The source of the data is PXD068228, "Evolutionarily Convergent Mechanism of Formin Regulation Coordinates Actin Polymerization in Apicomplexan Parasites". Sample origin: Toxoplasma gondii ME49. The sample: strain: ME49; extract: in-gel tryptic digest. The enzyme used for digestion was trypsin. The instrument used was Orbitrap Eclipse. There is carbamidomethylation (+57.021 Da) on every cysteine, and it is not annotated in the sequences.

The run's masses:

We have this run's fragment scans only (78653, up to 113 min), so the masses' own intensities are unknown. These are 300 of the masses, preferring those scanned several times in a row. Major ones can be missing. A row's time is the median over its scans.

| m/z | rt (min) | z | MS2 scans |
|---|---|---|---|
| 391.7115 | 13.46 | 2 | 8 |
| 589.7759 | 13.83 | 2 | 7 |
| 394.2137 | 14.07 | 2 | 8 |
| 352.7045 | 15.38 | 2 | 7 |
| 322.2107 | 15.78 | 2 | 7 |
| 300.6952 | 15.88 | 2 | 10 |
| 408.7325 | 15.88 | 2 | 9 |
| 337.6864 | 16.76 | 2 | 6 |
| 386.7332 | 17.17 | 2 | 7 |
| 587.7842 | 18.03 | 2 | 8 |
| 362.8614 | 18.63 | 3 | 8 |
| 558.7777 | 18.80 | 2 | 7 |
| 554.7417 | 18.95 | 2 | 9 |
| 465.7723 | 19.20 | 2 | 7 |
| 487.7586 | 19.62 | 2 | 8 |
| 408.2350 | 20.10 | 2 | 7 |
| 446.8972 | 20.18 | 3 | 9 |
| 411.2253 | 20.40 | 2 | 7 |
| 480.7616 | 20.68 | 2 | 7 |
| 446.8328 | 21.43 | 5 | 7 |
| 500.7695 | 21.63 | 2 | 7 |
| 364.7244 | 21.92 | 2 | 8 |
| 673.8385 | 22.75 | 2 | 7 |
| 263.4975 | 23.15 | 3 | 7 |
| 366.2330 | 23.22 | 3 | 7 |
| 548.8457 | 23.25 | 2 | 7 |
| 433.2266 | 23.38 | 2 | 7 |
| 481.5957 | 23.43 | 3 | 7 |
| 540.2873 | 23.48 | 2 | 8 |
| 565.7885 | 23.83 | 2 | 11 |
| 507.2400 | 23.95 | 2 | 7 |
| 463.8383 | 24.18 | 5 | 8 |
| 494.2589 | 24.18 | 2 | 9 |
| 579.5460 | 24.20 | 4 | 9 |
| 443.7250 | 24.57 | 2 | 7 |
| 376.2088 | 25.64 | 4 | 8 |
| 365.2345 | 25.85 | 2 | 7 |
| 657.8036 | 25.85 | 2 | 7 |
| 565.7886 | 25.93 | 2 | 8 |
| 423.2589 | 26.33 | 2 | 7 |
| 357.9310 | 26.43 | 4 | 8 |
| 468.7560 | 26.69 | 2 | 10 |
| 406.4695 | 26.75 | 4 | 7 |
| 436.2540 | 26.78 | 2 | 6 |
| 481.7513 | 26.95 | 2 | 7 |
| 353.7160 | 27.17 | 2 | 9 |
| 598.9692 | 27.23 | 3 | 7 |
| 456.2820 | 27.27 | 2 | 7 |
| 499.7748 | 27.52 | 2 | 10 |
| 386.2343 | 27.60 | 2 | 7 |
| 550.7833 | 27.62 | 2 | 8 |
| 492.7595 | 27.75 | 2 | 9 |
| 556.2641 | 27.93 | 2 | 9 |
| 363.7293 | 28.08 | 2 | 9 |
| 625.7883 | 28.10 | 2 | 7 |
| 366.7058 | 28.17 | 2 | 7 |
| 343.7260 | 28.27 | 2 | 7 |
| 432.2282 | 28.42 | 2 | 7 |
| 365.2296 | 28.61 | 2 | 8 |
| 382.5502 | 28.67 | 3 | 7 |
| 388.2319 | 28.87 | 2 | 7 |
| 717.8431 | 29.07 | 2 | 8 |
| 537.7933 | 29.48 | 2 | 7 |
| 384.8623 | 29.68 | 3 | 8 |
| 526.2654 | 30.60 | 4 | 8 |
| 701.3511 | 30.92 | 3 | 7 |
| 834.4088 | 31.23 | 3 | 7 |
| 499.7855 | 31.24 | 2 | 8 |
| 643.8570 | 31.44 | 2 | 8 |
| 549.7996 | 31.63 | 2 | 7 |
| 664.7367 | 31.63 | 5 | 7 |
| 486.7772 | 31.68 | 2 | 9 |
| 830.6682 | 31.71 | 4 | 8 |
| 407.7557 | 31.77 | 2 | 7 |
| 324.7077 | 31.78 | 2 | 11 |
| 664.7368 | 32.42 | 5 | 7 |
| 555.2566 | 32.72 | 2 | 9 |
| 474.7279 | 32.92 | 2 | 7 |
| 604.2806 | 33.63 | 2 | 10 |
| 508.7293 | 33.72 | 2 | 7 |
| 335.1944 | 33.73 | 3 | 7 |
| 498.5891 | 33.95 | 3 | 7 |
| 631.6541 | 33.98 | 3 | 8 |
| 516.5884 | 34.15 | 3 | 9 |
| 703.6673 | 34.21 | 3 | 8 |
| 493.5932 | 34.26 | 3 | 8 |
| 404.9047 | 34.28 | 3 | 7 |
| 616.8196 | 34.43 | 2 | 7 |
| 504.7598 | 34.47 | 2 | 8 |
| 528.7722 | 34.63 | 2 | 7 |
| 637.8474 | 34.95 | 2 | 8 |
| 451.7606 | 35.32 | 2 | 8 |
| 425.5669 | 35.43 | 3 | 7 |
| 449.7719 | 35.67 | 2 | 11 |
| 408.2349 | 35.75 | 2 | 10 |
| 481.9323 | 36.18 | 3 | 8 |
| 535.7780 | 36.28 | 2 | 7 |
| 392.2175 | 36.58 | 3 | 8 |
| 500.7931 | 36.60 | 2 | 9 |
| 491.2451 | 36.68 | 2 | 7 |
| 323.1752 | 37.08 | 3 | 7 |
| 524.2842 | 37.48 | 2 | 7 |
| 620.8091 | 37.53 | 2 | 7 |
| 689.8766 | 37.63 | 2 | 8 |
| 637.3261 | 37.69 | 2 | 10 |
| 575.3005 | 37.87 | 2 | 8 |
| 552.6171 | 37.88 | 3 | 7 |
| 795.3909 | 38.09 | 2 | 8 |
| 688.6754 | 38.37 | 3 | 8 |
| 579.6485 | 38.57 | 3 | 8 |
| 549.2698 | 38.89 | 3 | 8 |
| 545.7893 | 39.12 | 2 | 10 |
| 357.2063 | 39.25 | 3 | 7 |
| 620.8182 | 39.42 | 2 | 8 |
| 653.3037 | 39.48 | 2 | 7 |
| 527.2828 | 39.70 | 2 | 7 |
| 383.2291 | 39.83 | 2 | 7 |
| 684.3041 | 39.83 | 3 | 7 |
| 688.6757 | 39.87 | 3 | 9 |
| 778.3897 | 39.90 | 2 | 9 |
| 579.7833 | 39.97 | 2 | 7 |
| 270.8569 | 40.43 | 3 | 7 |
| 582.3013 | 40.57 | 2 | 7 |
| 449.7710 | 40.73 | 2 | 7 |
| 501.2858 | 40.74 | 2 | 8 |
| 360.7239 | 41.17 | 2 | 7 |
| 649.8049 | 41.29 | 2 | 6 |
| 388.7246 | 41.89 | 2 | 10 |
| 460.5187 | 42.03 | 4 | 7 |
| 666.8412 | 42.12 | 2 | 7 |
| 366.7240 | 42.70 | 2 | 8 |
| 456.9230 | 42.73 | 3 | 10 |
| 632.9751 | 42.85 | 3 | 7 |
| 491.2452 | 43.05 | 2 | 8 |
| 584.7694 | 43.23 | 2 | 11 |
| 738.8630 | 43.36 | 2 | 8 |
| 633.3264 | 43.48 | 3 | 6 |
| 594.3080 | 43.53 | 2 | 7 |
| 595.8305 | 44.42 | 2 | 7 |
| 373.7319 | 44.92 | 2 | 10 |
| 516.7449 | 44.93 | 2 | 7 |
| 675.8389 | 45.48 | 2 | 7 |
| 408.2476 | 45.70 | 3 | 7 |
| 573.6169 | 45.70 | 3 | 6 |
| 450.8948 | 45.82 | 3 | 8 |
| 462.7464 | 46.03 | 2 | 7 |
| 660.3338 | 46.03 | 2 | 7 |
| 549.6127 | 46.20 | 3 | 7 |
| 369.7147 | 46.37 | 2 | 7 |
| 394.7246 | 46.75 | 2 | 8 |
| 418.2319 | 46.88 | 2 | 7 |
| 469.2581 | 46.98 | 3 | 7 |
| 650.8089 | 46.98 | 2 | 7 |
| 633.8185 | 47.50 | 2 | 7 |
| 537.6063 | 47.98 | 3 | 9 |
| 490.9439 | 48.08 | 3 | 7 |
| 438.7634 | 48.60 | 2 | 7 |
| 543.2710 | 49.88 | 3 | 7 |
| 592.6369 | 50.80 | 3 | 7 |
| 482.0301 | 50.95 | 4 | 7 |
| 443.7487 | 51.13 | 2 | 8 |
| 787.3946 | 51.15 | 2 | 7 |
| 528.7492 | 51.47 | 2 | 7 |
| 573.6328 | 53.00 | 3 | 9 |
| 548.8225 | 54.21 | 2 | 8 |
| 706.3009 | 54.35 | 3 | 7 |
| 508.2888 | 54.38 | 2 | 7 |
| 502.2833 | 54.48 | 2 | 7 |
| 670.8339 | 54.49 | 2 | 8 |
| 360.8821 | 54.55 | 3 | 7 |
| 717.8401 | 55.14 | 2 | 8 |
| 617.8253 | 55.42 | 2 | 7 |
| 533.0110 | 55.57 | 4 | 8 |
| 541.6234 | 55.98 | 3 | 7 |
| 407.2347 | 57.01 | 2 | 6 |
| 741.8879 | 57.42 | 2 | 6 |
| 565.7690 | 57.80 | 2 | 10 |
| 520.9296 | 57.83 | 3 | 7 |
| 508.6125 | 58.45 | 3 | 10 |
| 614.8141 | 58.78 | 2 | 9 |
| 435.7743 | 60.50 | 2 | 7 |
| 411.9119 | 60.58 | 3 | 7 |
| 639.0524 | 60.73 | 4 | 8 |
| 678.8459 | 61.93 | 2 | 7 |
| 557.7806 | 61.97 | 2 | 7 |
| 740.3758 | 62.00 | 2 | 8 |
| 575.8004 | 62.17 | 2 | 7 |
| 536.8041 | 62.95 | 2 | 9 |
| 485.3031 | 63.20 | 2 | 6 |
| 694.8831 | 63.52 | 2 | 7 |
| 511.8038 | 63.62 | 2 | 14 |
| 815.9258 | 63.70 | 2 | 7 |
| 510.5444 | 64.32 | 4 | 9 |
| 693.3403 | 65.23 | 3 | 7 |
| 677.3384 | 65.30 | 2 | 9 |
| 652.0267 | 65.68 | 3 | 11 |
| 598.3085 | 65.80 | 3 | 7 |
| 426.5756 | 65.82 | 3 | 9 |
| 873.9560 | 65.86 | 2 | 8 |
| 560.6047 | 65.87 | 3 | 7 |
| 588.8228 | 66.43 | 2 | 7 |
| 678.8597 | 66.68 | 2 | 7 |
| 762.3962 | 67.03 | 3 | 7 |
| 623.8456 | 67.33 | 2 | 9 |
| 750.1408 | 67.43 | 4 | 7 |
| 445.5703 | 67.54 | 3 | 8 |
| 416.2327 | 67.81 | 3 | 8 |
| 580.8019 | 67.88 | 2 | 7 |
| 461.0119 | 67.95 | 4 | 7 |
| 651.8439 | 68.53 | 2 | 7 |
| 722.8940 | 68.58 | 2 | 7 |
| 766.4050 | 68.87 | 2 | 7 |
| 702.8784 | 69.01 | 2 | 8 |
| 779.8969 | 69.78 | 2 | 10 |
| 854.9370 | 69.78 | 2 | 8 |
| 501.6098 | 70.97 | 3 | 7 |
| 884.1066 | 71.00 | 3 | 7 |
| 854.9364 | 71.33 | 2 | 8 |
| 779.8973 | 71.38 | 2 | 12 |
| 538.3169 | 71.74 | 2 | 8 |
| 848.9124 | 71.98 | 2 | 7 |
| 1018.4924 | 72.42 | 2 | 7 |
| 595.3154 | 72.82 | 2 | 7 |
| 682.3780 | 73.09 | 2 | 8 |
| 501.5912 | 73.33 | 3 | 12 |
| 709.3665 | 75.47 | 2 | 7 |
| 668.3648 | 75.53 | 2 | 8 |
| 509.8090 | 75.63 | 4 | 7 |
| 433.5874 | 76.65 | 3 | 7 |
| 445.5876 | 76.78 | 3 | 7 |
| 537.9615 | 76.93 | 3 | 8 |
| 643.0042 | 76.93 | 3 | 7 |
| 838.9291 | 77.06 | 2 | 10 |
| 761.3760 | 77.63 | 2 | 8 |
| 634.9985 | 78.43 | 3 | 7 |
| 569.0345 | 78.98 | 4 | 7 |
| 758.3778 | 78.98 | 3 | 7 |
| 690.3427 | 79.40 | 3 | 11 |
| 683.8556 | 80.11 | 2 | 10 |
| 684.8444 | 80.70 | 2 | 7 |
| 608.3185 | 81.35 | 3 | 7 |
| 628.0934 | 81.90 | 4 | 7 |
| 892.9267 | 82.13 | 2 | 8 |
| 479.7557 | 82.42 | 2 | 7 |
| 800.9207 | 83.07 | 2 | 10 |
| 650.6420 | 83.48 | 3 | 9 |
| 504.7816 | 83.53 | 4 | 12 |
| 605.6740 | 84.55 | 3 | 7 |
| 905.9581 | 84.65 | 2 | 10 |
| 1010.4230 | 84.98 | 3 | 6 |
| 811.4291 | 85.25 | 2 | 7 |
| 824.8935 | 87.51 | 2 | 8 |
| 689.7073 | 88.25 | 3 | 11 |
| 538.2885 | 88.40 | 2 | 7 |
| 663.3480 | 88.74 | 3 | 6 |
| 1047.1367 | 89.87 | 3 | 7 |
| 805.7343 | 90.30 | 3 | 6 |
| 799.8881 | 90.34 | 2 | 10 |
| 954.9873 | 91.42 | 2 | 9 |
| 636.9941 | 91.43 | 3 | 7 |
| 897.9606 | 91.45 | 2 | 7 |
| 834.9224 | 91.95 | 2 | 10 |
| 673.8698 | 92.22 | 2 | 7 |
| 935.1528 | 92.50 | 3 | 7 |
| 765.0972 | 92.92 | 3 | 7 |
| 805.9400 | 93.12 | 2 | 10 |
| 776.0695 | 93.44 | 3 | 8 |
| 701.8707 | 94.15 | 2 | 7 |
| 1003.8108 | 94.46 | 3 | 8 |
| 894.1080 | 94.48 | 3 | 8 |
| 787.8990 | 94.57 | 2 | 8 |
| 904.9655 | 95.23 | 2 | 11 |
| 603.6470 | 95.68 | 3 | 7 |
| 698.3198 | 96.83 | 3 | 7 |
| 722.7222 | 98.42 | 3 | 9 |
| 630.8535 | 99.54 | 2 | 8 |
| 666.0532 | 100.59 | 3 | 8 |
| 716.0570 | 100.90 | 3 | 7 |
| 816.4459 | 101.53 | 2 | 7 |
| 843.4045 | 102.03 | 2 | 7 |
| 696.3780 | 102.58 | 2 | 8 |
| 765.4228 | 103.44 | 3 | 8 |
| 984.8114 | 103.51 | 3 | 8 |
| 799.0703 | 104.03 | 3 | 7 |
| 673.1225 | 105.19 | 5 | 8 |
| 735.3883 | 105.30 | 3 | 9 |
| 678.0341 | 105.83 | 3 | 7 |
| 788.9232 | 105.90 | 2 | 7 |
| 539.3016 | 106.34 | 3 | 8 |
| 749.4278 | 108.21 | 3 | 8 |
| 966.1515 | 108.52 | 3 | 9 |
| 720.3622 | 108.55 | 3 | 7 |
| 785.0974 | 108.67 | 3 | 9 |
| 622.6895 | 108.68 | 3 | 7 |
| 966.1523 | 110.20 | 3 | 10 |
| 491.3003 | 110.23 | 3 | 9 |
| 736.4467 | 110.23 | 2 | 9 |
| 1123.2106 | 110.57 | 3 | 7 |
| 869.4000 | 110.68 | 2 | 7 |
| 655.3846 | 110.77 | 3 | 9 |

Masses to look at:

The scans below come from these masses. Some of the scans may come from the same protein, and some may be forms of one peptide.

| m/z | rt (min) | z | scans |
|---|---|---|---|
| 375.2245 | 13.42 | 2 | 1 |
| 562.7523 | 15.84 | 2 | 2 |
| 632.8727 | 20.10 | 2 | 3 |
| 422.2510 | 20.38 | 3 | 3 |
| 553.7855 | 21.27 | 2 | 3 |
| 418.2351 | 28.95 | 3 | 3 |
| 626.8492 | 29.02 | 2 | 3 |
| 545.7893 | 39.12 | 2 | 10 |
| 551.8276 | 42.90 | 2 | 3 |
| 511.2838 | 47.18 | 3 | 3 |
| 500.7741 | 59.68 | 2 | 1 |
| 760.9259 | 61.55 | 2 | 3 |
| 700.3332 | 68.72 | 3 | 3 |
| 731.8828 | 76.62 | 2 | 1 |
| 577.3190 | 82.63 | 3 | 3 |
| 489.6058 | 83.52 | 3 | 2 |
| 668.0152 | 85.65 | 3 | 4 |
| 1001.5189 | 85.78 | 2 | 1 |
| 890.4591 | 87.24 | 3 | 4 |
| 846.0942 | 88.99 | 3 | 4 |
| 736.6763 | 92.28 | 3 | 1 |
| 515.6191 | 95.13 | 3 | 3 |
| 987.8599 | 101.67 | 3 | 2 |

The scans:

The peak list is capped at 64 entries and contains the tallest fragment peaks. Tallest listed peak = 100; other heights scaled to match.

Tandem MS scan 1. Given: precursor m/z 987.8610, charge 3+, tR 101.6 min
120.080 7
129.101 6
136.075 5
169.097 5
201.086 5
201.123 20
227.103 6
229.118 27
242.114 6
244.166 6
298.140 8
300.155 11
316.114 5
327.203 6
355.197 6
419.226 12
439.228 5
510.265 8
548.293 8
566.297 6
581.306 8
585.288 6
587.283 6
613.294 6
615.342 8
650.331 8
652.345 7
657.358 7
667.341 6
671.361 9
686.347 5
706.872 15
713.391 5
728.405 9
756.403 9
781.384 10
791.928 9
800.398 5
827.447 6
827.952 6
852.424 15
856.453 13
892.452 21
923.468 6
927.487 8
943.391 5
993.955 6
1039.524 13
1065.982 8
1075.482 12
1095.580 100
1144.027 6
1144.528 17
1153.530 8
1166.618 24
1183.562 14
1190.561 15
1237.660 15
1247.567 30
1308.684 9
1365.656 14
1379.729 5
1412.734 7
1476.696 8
Rank 1: IKDILENPEAFAAVAAAAAPAAGAAAAAEAPK - very likely, 90%
Fragment ions: imm(F) 120.080 | y1-18 129.101 | y2 244.166 | int. PEA 298.140 | int. PAAGAA 439.228 | y13^2 548.293 | int. PEAFAA 587.283 | y7 657.358 | b12^2 671.361 | b13^2 706.872 | b14^2 756.403 | b15^2 791.928 | b16^2 827.447 | b16^2 isotope 827.952 | y10 856.453 | y11 927.487 | y13 1095.580 | y14 1166.618 | y15 1237.660 | y16 1308.684 | y17 1379.729 | b13 1412.734

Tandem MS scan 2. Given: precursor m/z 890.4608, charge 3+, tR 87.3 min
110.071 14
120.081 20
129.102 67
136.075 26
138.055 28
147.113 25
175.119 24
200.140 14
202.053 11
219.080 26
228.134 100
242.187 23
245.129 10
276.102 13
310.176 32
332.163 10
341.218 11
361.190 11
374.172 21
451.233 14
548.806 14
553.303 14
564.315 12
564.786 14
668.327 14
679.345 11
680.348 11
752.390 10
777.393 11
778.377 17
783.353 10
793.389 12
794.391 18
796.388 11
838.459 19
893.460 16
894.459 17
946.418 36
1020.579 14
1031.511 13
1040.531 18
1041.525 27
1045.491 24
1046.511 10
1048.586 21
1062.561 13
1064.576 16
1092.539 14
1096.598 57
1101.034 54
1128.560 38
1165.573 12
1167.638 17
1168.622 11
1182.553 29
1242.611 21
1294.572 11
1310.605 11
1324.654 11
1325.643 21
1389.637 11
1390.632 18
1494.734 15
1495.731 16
Rank 1: LNIKPFEYGLAIQHVYDDGSVYK - near certain, 99%
Fragment ions: imm(H) 110.071 | imm(F) 120.081 | y1-18 129.102 | imm(Y) 136.075 | y1 147.113 | a2 200.140 | b2 228.134 | y2 310.176 | b3 341.218 | int. PFE 374.172 | y5 553.303 | y6 668.327 | y7 783.353 | y8 946.418 | y9 1045.491 | b9 1062.561 | y19^2 1101.034 | y10 1182.553 | y11 1310.605 | y13 1494.734 | y13 isotope 1495.731

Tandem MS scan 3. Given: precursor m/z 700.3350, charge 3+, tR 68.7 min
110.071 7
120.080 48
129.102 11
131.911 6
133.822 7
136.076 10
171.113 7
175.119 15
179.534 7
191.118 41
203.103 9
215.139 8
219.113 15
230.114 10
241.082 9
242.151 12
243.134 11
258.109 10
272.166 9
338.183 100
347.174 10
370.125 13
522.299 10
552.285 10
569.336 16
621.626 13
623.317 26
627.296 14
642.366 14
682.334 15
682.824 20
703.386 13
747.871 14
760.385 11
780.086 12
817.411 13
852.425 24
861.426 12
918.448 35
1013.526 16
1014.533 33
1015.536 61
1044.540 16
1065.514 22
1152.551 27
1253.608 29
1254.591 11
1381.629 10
Rank 1: AFQEELQTSFGTHAVDYR - near certain, 99%
Fragment ions: imm(H) 110.071 | imm(F) 120.080 | imm(Y) 136.076 | int. AV 171.113 | y1 175.119 | a2 191.118 | int. EL-28 215.139 | b2 219.113 | int. QT 230.114 | int. LQ 242.151 | int. EL 243.134 | int. QE 258.109 | y2 338.183 | b3 347.174 | y4 552.285 | y5 623.317 | y11^2 627.296 | y12-18^2 682.334 | y12-17^2 682.824 | y13^2 747.871 | y6 760.385 | y7 861.426 | y8 918.448 | y9 1065.514 | y10 1152.551 | y11 1253.608 | y12 1381.629

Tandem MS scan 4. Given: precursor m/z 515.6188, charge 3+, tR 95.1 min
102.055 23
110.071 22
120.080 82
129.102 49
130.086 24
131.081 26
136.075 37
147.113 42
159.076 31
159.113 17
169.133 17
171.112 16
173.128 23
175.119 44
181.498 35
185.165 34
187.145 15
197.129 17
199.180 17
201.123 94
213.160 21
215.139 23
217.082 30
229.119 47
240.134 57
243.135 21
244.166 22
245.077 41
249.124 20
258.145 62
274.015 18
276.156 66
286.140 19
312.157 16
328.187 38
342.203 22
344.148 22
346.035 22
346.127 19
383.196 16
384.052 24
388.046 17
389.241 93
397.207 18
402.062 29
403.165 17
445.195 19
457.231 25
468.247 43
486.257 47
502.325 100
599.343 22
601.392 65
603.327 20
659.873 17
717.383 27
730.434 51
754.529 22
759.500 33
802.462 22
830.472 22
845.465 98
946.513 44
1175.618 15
Rank 1: ASVLDITDEVILEK - near certain, 99%
Fragment ions: imm(E) 102.055 | y1-18 129.102 | y1-17 130.086 | a2 131.081 | y1 147.113 | b2 159.076 | int. VL-28 185.165 | int. IT-28 187.145 | int. IT-18 197.129 | int. LD-28 201.123 | int. VL 213.160 | int. IT 215.139 | int. TD 217.082 | int. LD 229.119 | b3-18 240.134 | int. LE 243.135 | int. DE 245.077 | b3 258.145 | y2 276.156 | int. VLD 328.187 | int. LDI 342.203 | int. DEV 344.148 | int. TDE 346.127 | y3 389.241 | int. DITD 445.195 | int. DEVI 457.231 | b5-18 468.247 | b5 486.257 | y4 502.325 | b6 599.343 | y5 601.392 | y6 730.434 | y7 845.465 | y8 946.513

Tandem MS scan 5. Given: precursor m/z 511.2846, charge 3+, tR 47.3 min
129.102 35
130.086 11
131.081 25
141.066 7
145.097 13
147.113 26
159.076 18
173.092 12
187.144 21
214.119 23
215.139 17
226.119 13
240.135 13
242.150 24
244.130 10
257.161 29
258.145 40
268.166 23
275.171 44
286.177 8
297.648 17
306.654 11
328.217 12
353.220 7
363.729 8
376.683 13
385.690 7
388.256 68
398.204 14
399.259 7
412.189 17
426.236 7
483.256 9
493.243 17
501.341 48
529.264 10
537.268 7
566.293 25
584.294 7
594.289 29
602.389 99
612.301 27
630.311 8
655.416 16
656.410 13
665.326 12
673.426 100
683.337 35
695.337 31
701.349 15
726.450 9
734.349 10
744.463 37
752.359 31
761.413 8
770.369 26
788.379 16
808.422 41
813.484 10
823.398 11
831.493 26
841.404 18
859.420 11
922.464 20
Rank 1: EGDKVTASAATLLQK - near certain, 99%
Fragment ions: y1-18 129.102 | y1-17 130.086 | int. TA-28 145.097 | y1 147.113 | a2 159.076 | int. TA 173.092 | int. TL-28 187.144 | int. TL 215.139 | int. LQ 242.150 | int. DK 244.130 | y2-18 257.161 | y2-17 258.145 | int. ATL-18 268.166 | y2 275.171 | int. ATL 286.177 | b6-18^2 306.654 | y7-18^2 363.729 | b8-18^2 385.690 | y3 388.256 | int. ATLL 399.259 | y4 501.341 | b5 529.264 | y5 602.389 | b6-18 612.301 | b6 630.311 | y6-18 655.416 | y6 673.426 | b7-18 683.337 | b7 701.349 | y7-18 726.450 | y7 744.463 | b8-18 770.369 | b8 788.379 | y8-18 813.484 | y8 831.493 | b9-18 841.404 | b9 859.420
Probable second peptide in the scan: VNLEEVYR (2+, m/z 511.27): b2 214.119 | y4 566.293 | y5 695.337 | y6 808.422 | y7 922.464

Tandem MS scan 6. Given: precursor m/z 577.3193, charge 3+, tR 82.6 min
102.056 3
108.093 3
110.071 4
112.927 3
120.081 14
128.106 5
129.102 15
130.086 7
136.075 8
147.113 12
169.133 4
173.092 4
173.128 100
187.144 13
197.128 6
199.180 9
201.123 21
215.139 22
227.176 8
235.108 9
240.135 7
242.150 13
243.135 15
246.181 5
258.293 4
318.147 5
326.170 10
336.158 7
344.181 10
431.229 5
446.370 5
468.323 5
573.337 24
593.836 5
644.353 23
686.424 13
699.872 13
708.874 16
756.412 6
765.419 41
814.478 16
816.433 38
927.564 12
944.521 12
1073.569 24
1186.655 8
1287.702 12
Rank 1: SIIETIEKPYYFVK - near certain, 99%
Fragment ions: imm(E) 102.056 | imm(F) 120.081 | y1-18 129.102 | y1-17 130.086 | imm(Y) 136.075 | y1 147.113 | a2 173.128 | int. TI-28 187.144 | y3^2 197.128 | int. II-28 199.180 | b2 201.123 | int. TI 215.139 | int. II 227.176 | int. IE 243.135 | y2 246.181 | int. IET-18 326.170 | int. IET 344.181 | y9^2 593.836 | y10^2 644.353 | y11-18^2 699.872 | y11^2 708.874 | y12-18^2 756.412 | y12^2 765.419 | y6 816.433 | y7 944.521 | y8 1073.569 | y9 1186.655 | y10 1287.702

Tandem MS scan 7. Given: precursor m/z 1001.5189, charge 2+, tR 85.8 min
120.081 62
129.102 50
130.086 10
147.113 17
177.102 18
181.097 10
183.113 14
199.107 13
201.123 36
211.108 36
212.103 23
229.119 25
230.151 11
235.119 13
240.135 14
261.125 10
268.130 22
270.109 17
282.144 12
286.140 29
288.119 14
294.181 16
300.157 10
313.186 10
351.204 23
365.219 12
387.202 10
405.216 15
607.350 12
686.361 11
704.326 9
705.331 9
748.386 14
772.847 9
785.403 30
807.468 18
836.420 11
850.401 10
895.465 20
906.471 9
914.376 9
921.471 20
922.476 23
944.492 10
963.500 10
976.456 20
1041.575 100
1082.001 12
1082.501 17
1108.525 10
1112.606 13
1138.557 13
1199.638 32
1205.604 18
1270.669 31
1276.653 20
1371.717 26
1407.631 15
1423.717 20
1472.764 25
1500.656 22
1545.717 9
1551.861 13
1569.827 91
Rank 1: EVGFPTTASAPHSILEAFK - near certain, 99%
Fragment ions: imm(F) 120.081 | y1-18 129.102 | y1-17 130.086 | y1 147.113 | int. PT-18 181.097 | int. PT 199.107 | a2 201.123 | b2-18 211.108 | b2 229.119 | int. PH 235.119 | b3-18 268.130 | int. PTT-18 282.144 | b3 286.140 | y2 294.181 | int. PTT 300.157 | y3 365.219 | y5 607.350 | y13^2 686.361 | y15^2 785.403 | y7 807.468 | y9 1041.575 | y10 1112.606 | y11 1199.638 | y12 1270.669 | y13 1371.717 | y14 1472.764 | y15 1569.827
Probable second peptide in the scan: ASEAVEEGPRSEEELLLPNPYFHQQDAEENEIGFK (4+, m/z 1001.22): b3 288.119 | y3 351.204 | y7 836.420 | y12 1407.631

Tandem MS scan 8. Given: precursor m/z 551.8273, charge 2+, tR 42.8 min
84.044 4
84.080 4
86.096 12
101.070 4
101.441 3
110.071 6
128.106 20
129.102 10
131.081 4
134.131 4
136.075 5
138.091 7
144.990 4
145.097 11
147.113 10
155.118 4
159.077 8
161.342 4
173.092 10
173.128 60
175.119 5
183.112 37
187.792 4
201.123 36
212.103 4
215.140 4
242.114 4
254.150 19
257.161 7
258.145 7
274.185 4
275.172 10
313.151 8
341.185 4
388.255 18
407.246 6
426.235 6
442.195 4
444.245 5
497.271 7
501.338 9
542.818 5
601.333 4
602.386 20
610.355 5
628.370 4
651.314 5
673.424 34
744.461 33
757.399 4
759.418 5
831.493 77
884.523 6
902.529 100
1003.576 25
Compared with scan 5, the neutral mass is about 429.19 Da lighter. Shared peaks include scan 5's y1, y2, y3, y4, y5, y6, y7 and y8. Shifted by that mass: scan 5's b6 to 201.123 (b2 here).
Rank 1: VTASAATLLQK - near certain, 99%
Fragment ions: imm(Q-17) 84.044 | imm(K-17) 84.080 | imm(L/I) 86.096 | imm(Q) 101.070 | y1-18 129.102 | int. AS-28 131.081 | int. TA-28 145.097 | y1 147.113 | int. AS 159.077 | int. TA 173.092 | a2 173.128 | b2-18 183.112 | b2 201.123 | int. TL 215.140 | b3-18 254.150 | y2-18 257.161 | y2-17 258.145 | y2 275.172 | b4-18 341.185 | y3 388.255 | y8-18^2 407.246 | y4 501.338 | precursor-18^2 542.818 | y5 602.386 | y6 673.424 | y7 744.461 | y8 831.493 | y9-18 884.523 | y9 902.529 | y10 1003.576

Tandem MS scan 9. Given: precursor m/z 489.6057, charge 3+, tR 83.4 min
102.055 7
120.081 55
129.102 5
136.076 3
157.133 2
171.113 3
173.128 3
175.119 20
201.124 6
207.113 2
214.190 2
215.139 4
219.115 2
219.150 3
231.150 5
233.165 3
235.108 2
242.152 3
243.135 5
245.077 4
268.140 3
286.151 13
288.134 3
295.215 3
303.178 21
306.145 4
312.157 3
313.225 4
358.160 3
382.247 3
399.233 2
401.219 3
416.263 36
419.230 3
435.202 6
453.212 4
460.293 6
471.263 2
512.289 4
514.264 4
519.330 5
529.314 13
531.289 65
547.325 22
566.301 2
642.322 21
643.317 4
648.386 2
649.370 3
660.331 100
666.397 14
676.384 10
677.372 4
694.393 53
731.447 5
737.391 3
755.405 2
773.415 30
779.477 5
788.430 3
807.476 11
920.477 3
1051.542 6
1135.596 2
Rank 1: KLAFSFLEDIQR - near certain, 99%
Fragment ions: imm(E) 102.055 | imm(F) 120.081 | y1 175.119 | int. FS-28 207.113 | a2 214.190 | int. LE-28 215.139 | int. AF 219.115 | int. FS 235.108 | int. IQ 242.152 | int. LE 243.135 | int. ED 245.077 | y2-17 286.151 | int. AFS-18 288.134 | b3-18 295.215 | y2 303.178 | int. AFS 306.145 | b3 313.225 | int. LED 358.160 | y3-17 399.233 | y3 416.263 | int. LAFS 419.230 | int. AFSF 453.212 | b4 460.293 | y4-17 514.264 | a5 519.330 | b5-18 529.314 | y4 531.289 | b5 547.325 | y5-18 642.322 | y5 660.331 | a6 666.397 | b6-18 676.384 | b6-17 677.372 | b6 694.393 | y6-18 755.405 | y6 773.415 | a7 779.477 | b7 807.476 | y7 920.477 | b9 1051.542

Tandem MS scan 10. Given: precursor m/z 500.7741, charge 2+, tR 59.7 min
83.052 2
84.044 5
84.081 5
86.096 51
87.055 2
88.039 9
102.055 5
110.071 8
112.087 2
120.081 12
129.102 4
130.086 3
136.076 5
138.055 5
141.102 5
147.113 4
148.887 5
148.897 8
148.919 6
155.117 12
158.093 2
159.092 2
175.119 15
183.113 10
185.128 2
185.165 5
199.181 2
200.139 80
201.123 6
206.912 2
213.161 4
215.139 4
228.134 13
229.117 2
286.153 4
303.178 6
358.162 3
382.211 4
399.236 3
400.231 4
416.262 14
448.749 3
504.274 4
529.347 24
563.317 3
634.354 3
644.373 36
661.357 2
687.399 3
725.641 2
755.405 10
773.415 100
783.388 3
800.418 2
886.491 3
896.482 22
Rank 1: NIEDILQR - near certain, 99%
Fragment ions: imm(E-18) 84.044 | imm(L/I) 86.096 | a1 87.055 | imm(D) 88.039 | imm(E) 102.055 | imm(R-17) 112.087 | y1-17 158.093 | y1 175.119 | a2 200.139 | int. DI-28 201.123 | b2 228.134 | int. DI 229.117 | y2-17 286.153 | y2 303.178 | int. IED 358.162 | y3-17 399.236 | y3 416.262 | y4 529.347 | y5 644.373 | y6-18 755.405 | y6 773.415

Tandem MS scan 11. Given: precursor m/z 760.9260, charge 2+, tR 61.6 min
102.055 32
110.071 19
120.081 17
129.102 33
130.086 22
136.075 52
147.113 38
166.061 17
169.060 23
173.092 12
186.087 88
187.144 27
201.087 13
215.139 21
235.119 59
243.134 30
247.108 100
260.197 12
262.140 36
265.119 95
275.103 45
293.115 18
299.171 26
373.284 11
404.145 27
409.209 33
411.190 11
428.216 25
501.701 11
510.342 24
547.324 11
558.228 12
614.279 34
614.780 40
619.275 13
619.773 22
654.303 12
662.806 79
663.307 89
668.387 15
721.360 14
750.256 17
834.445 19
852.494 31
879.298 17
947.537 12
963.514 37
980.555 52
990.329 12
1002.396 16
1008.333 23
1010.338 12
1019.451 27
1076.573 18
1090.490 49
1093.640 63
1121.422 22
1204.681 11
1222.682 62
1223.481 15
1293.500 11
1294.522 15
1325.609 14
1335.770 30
Rank 1: GQIEIQNEVHLIK - near certain, 99%
Fragment ions: imm(E) 102.055 | imm(H) 110.071 | y1-18 129.102 | y1-17 130.086 | y1 147.113 | b2-17 169.060 | b2 186.087 | y2 260.197 | b3 299.171 | y3 373.284 | b4-17 411.190 | b4 428.216 | y4 510.342 | y9^2 547.324 | y11^2 668.387 | y7 852.494 | y8 980.555 | y9 1093.640 | y10-18 1204.681 | y10 1222.682 | y11 1335.770

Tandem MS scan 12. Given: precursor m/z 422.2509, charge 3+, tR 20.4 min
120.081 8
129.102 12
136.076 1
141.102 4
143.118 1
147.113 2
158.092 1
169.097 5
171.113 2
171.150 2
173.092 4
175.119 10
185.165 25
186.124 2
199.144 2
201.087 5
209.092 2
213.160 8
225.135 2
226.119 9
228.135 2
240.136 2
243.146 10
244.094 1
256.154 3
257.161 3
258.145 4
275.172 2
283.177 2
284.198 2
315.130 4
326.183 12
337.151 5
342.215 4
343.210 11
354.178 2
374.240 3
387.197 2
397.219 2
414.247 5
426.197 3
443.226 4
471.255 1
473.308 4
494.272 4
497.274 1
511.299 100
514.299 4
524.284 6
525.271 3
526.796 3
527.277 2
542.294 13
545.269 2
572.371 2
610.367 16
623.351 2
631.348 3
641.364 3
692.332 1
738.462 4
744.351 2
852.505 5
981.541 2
Rank 1: IVAENKVPAPAR - near certain, 99%
Fragment ions: int. PA-28 141.102 | int. VA-28 143.118 | y1-17 158.092 | int. PA 169.097 | int. VA 171.113 | int. AE-28 173.092 | y1 175.119 | a2 185.165 | int. AE 201.087 | b2 213.160 | int. APA 240.136 | int. NK 243.146 | int. EN 244.094 | y5^2 256.154 | b3 284.198 | int. AEN 315.130 | y3-17 326.183 | int. NKV 342.215 | y3 343.210 | y4-17 397.219 | y4 414.247 | int. AENK 443.226 | int. ENKV 471.255 | y5-17 494.272 | y5 511.299 | y10^2 526.796 | y6 610.367 | y7 738.462 | y8 852.505 | y9 981.541

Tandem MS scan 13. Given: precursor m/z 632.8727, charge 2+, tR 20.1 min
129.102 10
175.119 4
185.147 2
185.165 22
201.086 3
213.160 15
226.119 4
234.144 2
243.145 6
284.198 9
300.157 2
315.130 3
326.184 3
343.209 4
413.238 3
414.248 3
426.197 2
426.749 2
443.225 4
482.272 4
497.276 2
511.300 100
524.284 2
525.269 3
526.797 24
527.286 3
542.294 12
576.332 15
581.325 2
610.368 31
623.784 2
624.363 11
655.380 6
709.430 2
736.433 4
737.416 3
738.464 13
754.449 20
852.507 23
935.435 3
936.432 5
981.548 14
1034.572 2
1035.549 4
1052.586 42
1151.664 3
Same neutral mass as scan 12, at another charge and at about the same time. Shared peaks include that scan's y3, y4, y5, y6, y7, y8, y9 and y10^2.
Rank 1: IVAENKVPAPAR - near certain, 99%
Fragment ions: y1 175.119 | a2 185.165 | int. AE 201.086 | b2 213.160 | int. NK 243.145 | b3 284.198 | int. VAE 300.157 | int. AEN 315.130 | y3-17 326.184 | y3 343.209 | b4 413.238 | y4 414.248 | int. AENK 443.225 | y9-18^2 482.272 | y5 511.300 | y10^2 526.797 | b5 527.286 | y11^2 576.332 | y6 610.368 | precursor-17^2 624.363 | b6 655.380 | b7-18 736.433 | b7-17 737.416 | y7 738.464 | b7 754.449 | y8 852.507 | y9 981.548 | y10-18 1034.572 | y10 1052.586 | y11 1151.664

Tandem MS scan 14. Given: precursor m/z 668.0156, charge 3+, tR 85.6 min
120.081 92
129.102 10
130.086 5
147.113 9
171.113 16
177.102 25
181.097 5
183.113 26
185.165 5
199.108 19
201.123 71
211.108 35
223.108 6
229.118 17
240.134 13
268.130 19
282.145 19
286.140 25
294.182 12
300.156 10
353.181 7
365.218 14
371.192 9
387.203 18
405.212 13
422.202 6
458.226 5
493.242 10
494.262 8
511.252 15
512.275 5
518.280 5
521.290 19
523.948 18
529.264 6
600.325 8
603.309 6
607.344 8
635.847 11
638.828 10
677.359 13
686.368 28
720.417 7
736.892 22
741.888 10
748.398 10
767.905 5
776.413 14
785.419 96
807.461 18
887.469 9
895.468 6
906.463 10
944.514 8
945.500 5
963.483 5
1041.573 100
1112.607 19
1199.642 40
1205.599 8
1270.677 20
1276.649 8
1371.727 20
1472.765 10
Same neutral mass as scan 7, at another charge and at about the same time. Shared peaks include that scan's y9, y10, y11, y12, y13, y13^2, y14 and y15^2.
Rank 1: EVGFPTTASAPHSILEAFK - near certain, 99%
Fragment ions: imm(F) 120.081 | y1-18 129.102 | y1-17 130.086 | y1 147.113 | int. PT-28 171.113 | int. PT-18 181.097 | y3^2 183.113 | int. PT 199.108 | a2 201.123 | b2-18 211.108 | b2 229.118 | b3-18 268.130 | int. PTT-18 282.145 | b3 286.140 | y2 294.182 | int. PTT 300.156 | y3 365.218 | int. PTTA 371.192 | int. PTTAS 458.226 | y4 494.262 | y9^2 521.290 | int. PTTASA 529.264 | y11^2 600.325 | y5 607.344 | y12^2 635.847 | y13-18^2 677.359 | y13^2 686.368 | y14^2 736.892 | y15-18^2 776.413 | y15^2 785.419 | y7 807.461 | y17^2 887.469 | y8 944.514 | y9 1041.573 | y10 1112.607 | y11 1199.642 | y12 1270.677 | y13 1371.727 | y14 1472.765

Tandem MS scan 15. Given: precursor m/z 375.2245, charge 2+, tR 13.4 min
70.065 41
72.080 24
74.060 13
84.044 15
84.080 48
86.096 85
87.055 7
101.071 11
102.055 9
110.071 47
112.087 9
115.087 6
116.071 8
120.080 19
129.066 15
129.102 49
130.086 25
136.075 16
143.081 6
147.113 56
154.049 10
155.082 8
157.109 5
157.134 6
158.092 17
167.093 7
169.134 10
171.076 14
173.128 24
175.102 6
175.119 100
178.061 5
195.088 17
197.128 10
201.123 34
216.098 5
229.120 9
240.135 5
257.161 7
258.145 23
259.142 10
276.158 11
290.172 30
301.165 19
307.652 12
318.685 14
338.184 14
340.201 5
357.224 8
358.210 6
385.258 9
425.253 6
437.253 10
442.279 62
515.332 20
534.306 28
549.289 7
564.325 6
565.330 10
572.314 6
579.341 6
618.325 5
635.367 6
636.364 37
Rank 1: IGHGPLR - near certain, 98%
Fragment ions: imm(P) 70.065 | imm(L/I) 86.096 | imm(H) 110.071 | imm(R-17) 112.087 | y1-18 157.109 | y1-17 158.092 | y1 175.119 | y5^2 290.172 | y6^2 318.685 | y3 385.258 | y4-17 425.253 | y4 442.279 | y5 579.341 | y6 636.364

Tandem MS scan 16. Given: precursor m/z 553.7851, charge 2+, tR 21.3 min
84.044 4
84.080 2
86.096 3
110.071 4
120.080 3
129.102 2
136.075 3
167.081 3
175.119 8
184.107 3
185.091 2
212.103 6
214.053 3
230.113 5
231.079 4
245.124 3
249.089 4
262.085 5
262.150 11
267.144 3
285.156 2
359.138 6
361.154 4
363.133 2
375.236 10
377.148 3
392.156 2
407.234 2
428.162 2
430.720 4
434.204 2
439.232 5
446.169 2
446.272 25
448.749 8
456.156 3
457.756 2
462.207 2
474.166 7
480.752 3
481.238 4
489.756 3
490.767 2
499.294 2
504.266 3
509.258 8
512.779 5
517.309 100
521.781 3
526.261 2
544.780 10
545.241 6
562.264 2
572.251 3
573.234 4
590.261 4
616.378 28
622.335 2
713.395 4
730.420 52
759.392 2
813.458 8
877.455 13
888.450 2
Rank 1: AGTM(+15.99)NVAALSR - near certain, 99%
Fragment ions: imm(L/I) 86.096 | y1 175.119 | b3-18 212.103 | b3 230.113 | int. TM(+15.99)-18 231.079 | y2-17 245.124 | int. TM(+15.99) 249.089 | int. M(+15.99)N 262.085 | y2 262.150 | int. NVA 285.156 | b4-18 359.138 | int. M(+15.99)NV 361.154 | int. TM(+15.99)N 363.133 | y3 375.236 | b4 377.148 | y8-64^2 407.234 | y8-17^2 430.720 | y8^2 439.232 | y4 446.272 | y9-64^2 457.756 | b5-17 474.166 | y9-18^2 480.752 | y9-17^2 481.238 | y9^2 489.756 | y5-18 499.294 | y10-18^2 509.258 | y5 517.309 | b6-64 526.261 | precursor-18^2 544.780 | a6 562.264 | b6-18 572.251 | b6-17 573.234 | b6 590.261 | y6 616.378 | y7-17 713.395 | y7 730.420 | y8-64 813.458 | y8 877.455

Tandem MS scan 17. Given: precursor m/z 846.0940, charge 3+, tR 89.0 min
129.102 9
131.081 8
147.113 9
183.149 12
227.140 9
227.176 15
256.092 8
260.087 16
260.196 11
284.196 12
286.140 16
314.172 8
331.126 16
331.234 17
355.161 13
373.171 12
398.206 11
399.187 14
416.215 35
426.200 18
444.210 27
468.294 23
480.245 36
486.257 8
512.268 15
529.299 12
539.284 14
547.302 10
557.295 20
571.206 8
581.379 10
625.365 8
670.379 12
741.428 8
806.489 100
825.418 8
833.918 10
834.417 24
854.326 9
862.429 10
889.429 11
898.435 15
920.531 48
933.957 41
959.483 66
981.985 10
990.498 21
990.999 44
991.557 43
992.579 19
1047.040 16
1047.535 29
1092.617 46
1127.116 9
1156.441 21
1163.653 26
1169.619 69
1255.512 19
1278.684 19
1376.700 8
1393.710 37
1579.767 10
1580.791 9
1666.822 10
Rank 1: ASDGLLLAESWDDATANPQLHALK - near certain, 99%
Fragment ions: y1-18 129.102 | a2 131.081 | y1 147.113 | int. LL 227.176 | b3-18 256.092 | int. SDG 260.087 | y2 260.196 | int. GLL 284.196 | int. DGL 286.140 | int. LAE 314.172 | b4 331.126 | y3 331.234 | int. SDGL 373.171 | a5 416.215 | b5-18 426.200 | b5 444.210 | y4 468.294 | a6 529.299 | b6-18 539.284 | int. PQLHA 547.302 | b6 557.295 | y5 581.379 | b7 670.379 | y7 806.489 | y15^2 833.918 | y16-18^2 889.429 | y16^2 898.435 | y8 920.531 | y17^2 933.957 | y18-17^2 981.985 | y18^2 990.498 | y18^2 isotope 990.999 | y19^2 1047.040 | y19^2 isotope 1047.535 | y10 1092.617 | y11 1163.653 | y12 1278.684 | y13 1393.710 | y15 1666.822

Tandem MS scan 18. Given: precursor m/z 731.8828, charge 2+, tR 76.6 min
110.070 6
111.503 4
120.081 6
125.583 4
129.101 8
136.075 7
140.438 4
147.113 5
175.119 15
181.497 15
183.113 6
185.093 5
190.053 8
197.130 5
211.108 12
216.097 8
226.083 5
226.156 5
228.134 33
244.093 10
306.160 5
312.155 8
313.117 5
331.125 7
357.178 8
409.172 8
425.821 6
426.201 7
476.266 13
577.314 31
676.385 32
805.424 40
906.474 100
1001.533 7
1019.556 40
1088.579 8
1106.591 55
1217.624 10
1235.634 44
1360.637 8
Rank 1: LNESLTEVTGIMR - near certain, 99%
Fragment ions: y1 175.119 | b2-17 211.108 | int. NE-28 216.097 | int. NE-18 226.083 | b2 228.134 | int. NE 244.093 | y2 306.160 | int. NES-18 313.117 | int. NES 331.125 | b3 357.178 | b4-18 426.201 | y4 476.266 | y5 577.314 | y6 676.385 | y7 805.424 | y8 906.474 | y9 1019.556 | y10-18 1088.579 | y10 1106.591 | y11-18 1217.624 | y11 1235.634

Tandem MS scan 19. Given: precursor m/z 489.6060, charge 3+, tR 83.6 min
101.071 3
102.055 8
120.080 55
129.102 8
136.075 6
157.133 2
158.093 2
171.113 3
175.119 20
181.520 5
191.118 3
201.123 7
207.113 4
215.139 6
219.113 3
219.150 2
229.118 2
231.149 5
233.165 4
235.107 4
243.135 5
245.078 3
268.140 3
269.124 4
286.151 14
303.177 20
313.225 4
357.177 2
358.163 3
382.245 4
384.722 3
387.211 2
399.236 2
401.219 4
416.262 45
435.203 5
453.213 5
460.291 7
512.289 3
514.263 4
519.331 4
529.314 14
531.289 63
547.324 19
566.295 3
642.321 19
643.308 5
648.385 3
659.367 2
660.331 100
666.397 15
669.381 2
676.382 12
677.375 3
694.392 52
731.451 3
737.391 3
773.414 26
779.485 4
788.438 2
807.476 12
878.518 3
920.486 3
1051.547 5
Same precursor as scan 9 and at about the same time. Shared peaks include scan 9's b9, y1, y2, y3, y4, y5, y6 and y7.
Rank 1: KLAFSFLEDIQR - near certain, 99%
Fragment ions: imm(Q) 101.071 | imm(E) 102.055 | imm(F) 120.080 | y1-17 158.093 | y1 175.119 | int. AF-28 191.118 | int. DI-28 201.123 | int. FS-28 207.113 | int. LE-28 215.139 | int. AF 219.113 | int. DI 229.118 | int. FS 235.107 | int. LE 243.135 | int. ED 245.078 | y2-17 286.151 | y2 303.177 | b3 313.225 | int. DIQ 357.177 | int. LED 358.163 | y6^2 387.211 | y3-17 399.236 | y3 416.262 | int. AFSF 453.213 | b4 460.291 | y4-17 514.263 | a5 519.331 | b5-18 529.314 | y4 531.289 | b5 547.324 | y5-18 642.321 | y5-17 643.308 | y5 660.331 | a6 666.397 | b6-18 676.382 | b6 694.392 | y6 773.414 | a7 779.485 | b7 807.476 | y7 920.486 | b9 1051.547

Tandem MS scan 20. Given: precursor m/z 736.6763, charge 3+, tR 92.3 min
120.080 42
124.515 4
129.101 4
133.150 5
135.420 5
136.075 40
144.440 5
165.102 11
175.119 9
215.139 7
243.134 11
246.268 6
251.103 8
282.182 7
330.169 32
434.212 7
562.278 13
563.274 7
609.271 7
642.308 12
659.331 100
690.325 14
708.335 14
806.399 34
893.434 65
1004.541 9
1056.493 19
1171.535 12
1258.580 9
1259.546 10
Rank 1: FCTSLVLESDYSFPQMQR - near certain, 99%
Fragment ions: imm(F) 120.080 | imm(Y) 136.075 | y1 175.119 | int. LE-28 215.139 | int. LE 243.134 | int. YS 251.103 | y5^2 330.169 | y4 562.278 | b5 609.271 | y5-17 642.308 | y5 659.331 | b6-18 690.325 | b6 708.335 | y6 806.399 | y7 893.434 | y8 1056.493

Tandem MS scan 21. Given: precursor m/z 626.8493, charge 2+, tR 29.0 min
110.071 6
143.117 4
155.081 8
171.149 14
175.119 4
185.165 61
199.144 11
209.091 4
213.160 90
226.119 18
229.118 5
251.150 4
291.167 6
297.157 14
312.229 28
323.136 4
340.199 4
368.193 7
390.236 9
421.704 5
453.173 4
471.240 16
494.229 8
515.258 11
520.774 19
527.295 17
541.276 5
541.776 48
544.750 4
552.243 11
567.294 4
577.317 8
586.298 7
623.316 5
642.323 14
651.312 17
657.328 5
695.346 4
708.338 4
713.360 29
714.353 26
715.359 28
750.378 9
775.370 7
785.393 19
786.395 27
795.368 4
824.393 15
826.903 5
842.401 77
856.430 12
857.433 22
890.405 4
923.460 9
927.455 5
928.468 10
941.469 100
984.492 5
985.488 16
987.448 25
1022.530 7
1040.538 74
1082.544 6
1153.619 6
Rank 1: VLVVEADHVGSK - near certain, 99%
Fragment ions: imm(H) 110.071 | int. VV-28 171.149 | a2 185.165 | int. VV 199.144 | b2 213.160 | int. VE 229.118 | y3 291.167 | b3 312.229 | y4 390.236 | y8^2 421.704 | int. EADH 453.173 | y9^2 471.240 | y10^2 520.774 | y5 527.295 | y11^2 577.317 | y6 642.323 | y7-18 695.346 | y7 713.360 | y8-18 824.393 | y8 842.401 | y9-18 923.460 | y9 941.469 | y10-18 1022.530 | y10 1040.538 | y11 1153.619

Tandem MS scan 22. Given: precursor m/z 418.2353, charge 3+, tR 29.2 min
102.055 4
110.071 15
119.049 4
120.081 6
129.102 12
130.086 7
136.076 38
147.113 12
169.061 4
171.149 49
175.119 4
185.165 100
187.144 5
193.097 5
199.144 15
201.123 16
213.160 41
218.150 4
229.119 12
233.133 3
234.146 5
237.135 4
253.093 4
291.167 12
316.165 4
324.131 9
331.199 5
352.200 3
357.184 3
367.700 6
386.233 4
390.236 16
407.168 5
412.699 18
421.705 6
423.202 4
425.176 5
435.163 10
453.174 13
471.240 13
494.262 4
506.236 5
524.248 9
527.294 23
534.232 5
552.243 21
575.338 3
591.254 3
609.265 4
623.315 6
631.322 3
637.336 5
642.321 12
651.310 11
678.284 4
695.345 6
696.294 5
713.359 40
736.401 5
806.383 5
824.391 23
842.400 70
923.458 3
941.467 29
The same neutral mass as scan 21, at another charge and at about the same time. Shared peaks include scan 21's y4, y5, y6, y7, y8, y8^2, y9 and y9^2.
Rank 1: VLVVEADHVGSK - near certain, 99%
Fragment ions: imm(E) 102.055 | imm(H) 110.071 | y1-18 129.102 | y1-17 130.086 | y1 147.113 | int. VV-28 171.149 | a2 185.165 | int. VV 199.144 | int. VE-28 201.123 | b2 213.160 | int. VE 229.119 | y2 234.146 | int. HV 237.135 | int. DH 253.093 | y3 291.167 | int. ADH 324.131 | y7^2 357.184 | y4 390.236 | y8-18^2 412.699 | y8^2 421.705 | int. ADHV 423.202 | int. EADH 453.174 | y9^2 471.240 | y5 527.294 | y6 642.321 | y7-18 695.345 | y7 713.359 | y8-18 824.391 | y8 842.400 | y9-18 923.458 | y9 941.467

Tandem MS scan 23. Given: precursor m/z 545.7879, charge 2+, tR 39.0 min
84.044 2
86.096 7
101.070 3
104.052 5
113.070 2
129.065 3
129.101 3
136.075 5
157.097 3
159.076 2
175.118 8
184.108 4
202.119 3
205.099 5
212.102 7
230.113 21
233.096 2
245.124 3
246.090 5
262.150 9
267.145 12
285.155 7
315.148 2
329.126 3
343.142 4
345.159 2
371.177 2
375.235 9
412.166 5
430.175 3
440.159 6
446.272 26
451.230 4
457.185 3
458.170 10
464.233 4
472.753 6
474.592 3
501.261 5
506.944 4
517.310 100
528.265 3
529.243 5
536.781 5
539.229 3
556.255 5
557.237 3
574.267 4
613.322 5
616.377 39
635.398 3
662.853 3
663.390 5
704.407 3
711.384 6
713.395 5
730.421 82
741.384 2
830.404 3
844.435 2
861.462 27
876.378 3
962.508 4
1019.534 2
Relative to scan 16, this peptide measures about 15.99 Da lighter. The peaks in common include scan 16's b3, y1, y2, y3, y4, y5, y6 and y7. Moved by the same mass: that scan's b6 to 574.267, y8 to 861.462.
Rank 1: AGTMNVAALSR - near certain, 99%
Fragment ions: imm(L/I) 86.096 | a2 101.070 | imm(M) 104.052 | b2 129.065 | int. GT 159.076 | y1 175.118 | a3 202.119 | int. TM-28 205.099 | b3-18 212.102 | b3 230.113 | int. TM 233.096 | y2-17 245.124 | int. MN 246.090 | y2 262.150 | int. NVA 285.155 | b4-18 343.142 | int. MNV 345.159 | y3 375.235 | y4 446.272 | b5-18 457.185 | b5-17 458.170 | y9-18^2 472.753 | y10-18^2 501.261 | y5 517.310 | precursor-18^2 536.781 | b6-18 556.255 | b6-17 557.237 | b6 574.267 | y6 616.377 | y7-17 713.395 | y7 730.421 | y8-17 844.435 | y8 861.462 | y9 962.508 | y10 1019.534

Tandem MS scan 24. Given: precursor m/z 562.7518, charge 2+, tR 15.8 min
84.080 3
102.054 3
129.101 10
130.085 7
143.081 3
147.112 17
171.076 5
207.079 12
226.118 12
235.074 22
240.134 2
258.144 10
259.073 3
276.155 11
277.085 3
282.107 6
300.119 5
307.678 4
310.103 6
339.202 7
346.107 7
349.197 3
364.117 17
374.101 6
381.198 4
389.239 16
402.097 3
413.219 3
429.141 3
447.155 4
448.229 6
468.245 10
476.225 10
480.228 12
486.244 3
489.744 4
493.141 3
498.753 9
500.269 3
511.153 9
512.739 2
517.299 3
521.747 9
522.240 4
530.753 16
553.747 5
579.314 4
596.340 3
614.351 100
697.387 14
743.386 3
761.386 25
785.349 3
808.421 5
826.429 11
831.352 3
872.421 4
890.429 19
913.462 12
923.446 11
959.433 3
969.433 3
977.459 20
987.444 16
Rank 1: M(+15.99)SEM(+15.99)PQLEK - near certain, 99%
Fragment ions: imm(K-17) 84.080 | imm(E) 102.054 | y1-18 129.101 | y1-17 130.085 | y1 147.112 | b2-64 171.076 | a2 207.079 | int. PQ 226.118 | b2 235.074 | y2-18 258.144 | int. EM(+15.99)-18 259.073 | y2 276.155 | int. EM(+15.99) 277.085 | b3-64 300.119 | y5^2 307.678 | int. PQL 339.202 | b3-18 346.107 | y6-64^2 349.197 | b3 364.117 | y6^2 381.198 | y3 389.239 | b4-64 447.155 | int. PQLE 468.245 | y8-18^2 480.228 | b4-18 493.141 | y4-17 500.269 | b4 511.153 | y4 517.299 | precursor-64^2 530.753 | precursor-18^2 553.747 | y5-18 596.340 | y5 614.351 | y6-64 697.387 | y6 761.386 | b7-64 785.349 | y7-64 826.429 | y7-18 872.421 | y7 890.429 | y8-64 913.462 | y8 977.459

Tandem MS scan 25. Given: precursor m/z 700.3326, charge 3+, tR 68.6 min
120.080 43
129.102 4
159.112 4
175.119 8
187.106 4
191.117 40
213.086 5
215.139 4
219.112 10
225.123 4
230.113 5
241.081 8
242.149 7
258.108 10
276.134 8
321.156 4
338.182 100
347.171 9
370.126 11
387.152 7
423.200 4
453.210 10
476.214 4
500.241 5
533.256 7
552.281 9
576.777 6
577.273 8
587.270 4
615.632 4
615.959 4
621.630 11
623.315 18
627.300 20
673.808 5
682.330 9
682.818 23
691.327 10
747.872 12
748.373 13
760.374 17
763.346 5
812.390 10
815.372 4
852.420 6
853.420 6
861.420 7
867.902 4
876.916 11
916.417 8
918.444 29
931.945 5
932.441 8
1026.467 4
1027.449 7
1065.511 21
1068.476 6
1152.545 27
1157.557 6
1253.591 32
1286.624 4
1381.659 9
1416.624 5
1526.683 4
The same precursor as scan 3 and at about the same time. The peaks in common include scan 3's y6, y7, y8, y9, y10, y11, y11^2 and y13^2.
Rank 1: AFQEELQTSFGTHAVDYR - near certain, 99%
Fragment ions: imm(F) 120.080 | y1 175.119 | a2 191.117 | b2 219.112 | int. QT 230.113 | int. LQ 242.149 | int. QE 258.108 | int. FQ 276.134 | y2-17 321.156 | y2 338.182 | b3 347.171 | int. QEE 387.152 | int. HAVD 423.200 | y3 453.210 | b4 476.214 | y9^2 533.256 | y4 552.281 | y10^2 576.777 | y5 623.315 | y11^2 627.300 | y12-18^2 682.330 | y12-17^2 682.818 | y12^2 691.327 | y13^2 747.872 | y13^2 isotope 748.373 | y6 760.374 | y14^2 812.390 | b15-17^2 815.372 | y7 861.420 | y15-18^2 867.902 | y15^2 876.916 | y8 918.444 | y16-18^2 931.945 | y16-18^2 isotope 932.441 | y9 1065.511 | y10 1152.545 | y11 1253.591 | y12 1381.659

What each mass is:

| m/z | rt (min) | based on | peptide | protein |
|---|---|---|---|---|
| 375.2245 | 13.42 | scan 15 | IGHGPLR | Synaptobrevin family protein (S8F4J7) |
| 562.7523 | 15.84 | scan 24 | M(+15.99)SEM(+15.99)PQLEK | RPP0 |
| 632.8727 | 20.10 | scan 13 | IVAENKVPAPAR | RPP0 |
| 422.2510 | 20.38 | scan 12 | IVAENKVPAPAR | RPP0 |
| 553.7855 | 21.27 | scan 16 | AGTM(+15.99)NVAALSR | RPP0 |
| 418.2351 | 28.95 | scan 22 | VLVVEADHVGSK | RPP0 |
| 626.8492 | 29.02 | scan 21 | VLVVEADHVGSK | RPP0 |
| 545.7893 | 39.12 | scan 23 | AGTMNVAALSR | RPP0 |
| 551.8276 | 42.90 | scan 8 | VTASAATLLQK | RPP0 |
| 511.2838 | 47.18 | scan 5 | EGDKVTASAATLLQK | RPP0 |
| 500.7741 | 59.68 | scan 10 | NIEDILQR | Synaptobrevin family protein (S8F4J7) |
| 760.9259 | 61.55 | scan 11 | GQIEIQNEVHLIK | RPP0 |
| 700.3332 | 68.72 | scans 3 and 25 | AFQEELQTSFGTHAVDYR | Synaptobrevin family protein (S8F4J7) |
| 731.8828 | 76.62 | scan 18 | LNESLTEVTGIMR | Synaptobrevin family protein (S8F4J7) |
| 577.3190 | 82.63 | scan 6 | SIIETIEKPYYFVK | Synaptobrevin family protein (S8F4J7) |
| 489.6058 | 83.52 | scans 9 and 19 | KLAFSFLEDIQR | Synaptobrevin family protein (S8F4J7) |
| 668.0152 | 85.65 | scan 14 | EVGFPTTASAPHSILEAFK | RPP0 |
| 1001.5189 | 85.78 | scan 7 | EVGFPTTASAPHSILEAFK | RPP0 |
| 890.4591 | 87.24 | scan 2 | LNIKPFEYGLAIQHVYDDGSVYK | RPP0 |
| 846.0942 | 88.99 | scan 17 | ASDGLLLAESWDDATANPQLHALK | Synaptobrevin family protein (S8F4J7) |
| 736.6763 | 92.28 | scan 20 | FCTSLVLESDYSFPQMQR | RPP0 |
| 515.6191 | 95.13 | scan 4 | ASVLDITDEVILEK | RPP0 |
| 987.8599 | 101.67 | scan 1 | IKDILENPEAFAAVAAAAAPAAGAAAAAEAPK | RPP0 |

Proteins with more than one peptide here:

- Scans 1, 2, 4, 5, 7, 8, 11, 12, 13, 14, 16, 20, 21, 22, 23 and 24: 12 peptides of 60S acidic ribosomal protein P0 (RPP0, A0A125YFP1). These scans cover residues 28-39, 70-78, 102-113, 151-215 and 218-297 of its 314 residues.
- Scans 3, 6, 9, 10, 15, 17, 18, 19 and 25: 7 peptides of Synaptobrevin family protein (TGME49_270070, S8F4J7). These scans cover residues 10-33, 43-49, 80-123, 147-159 and 161-168 of its 225 residues.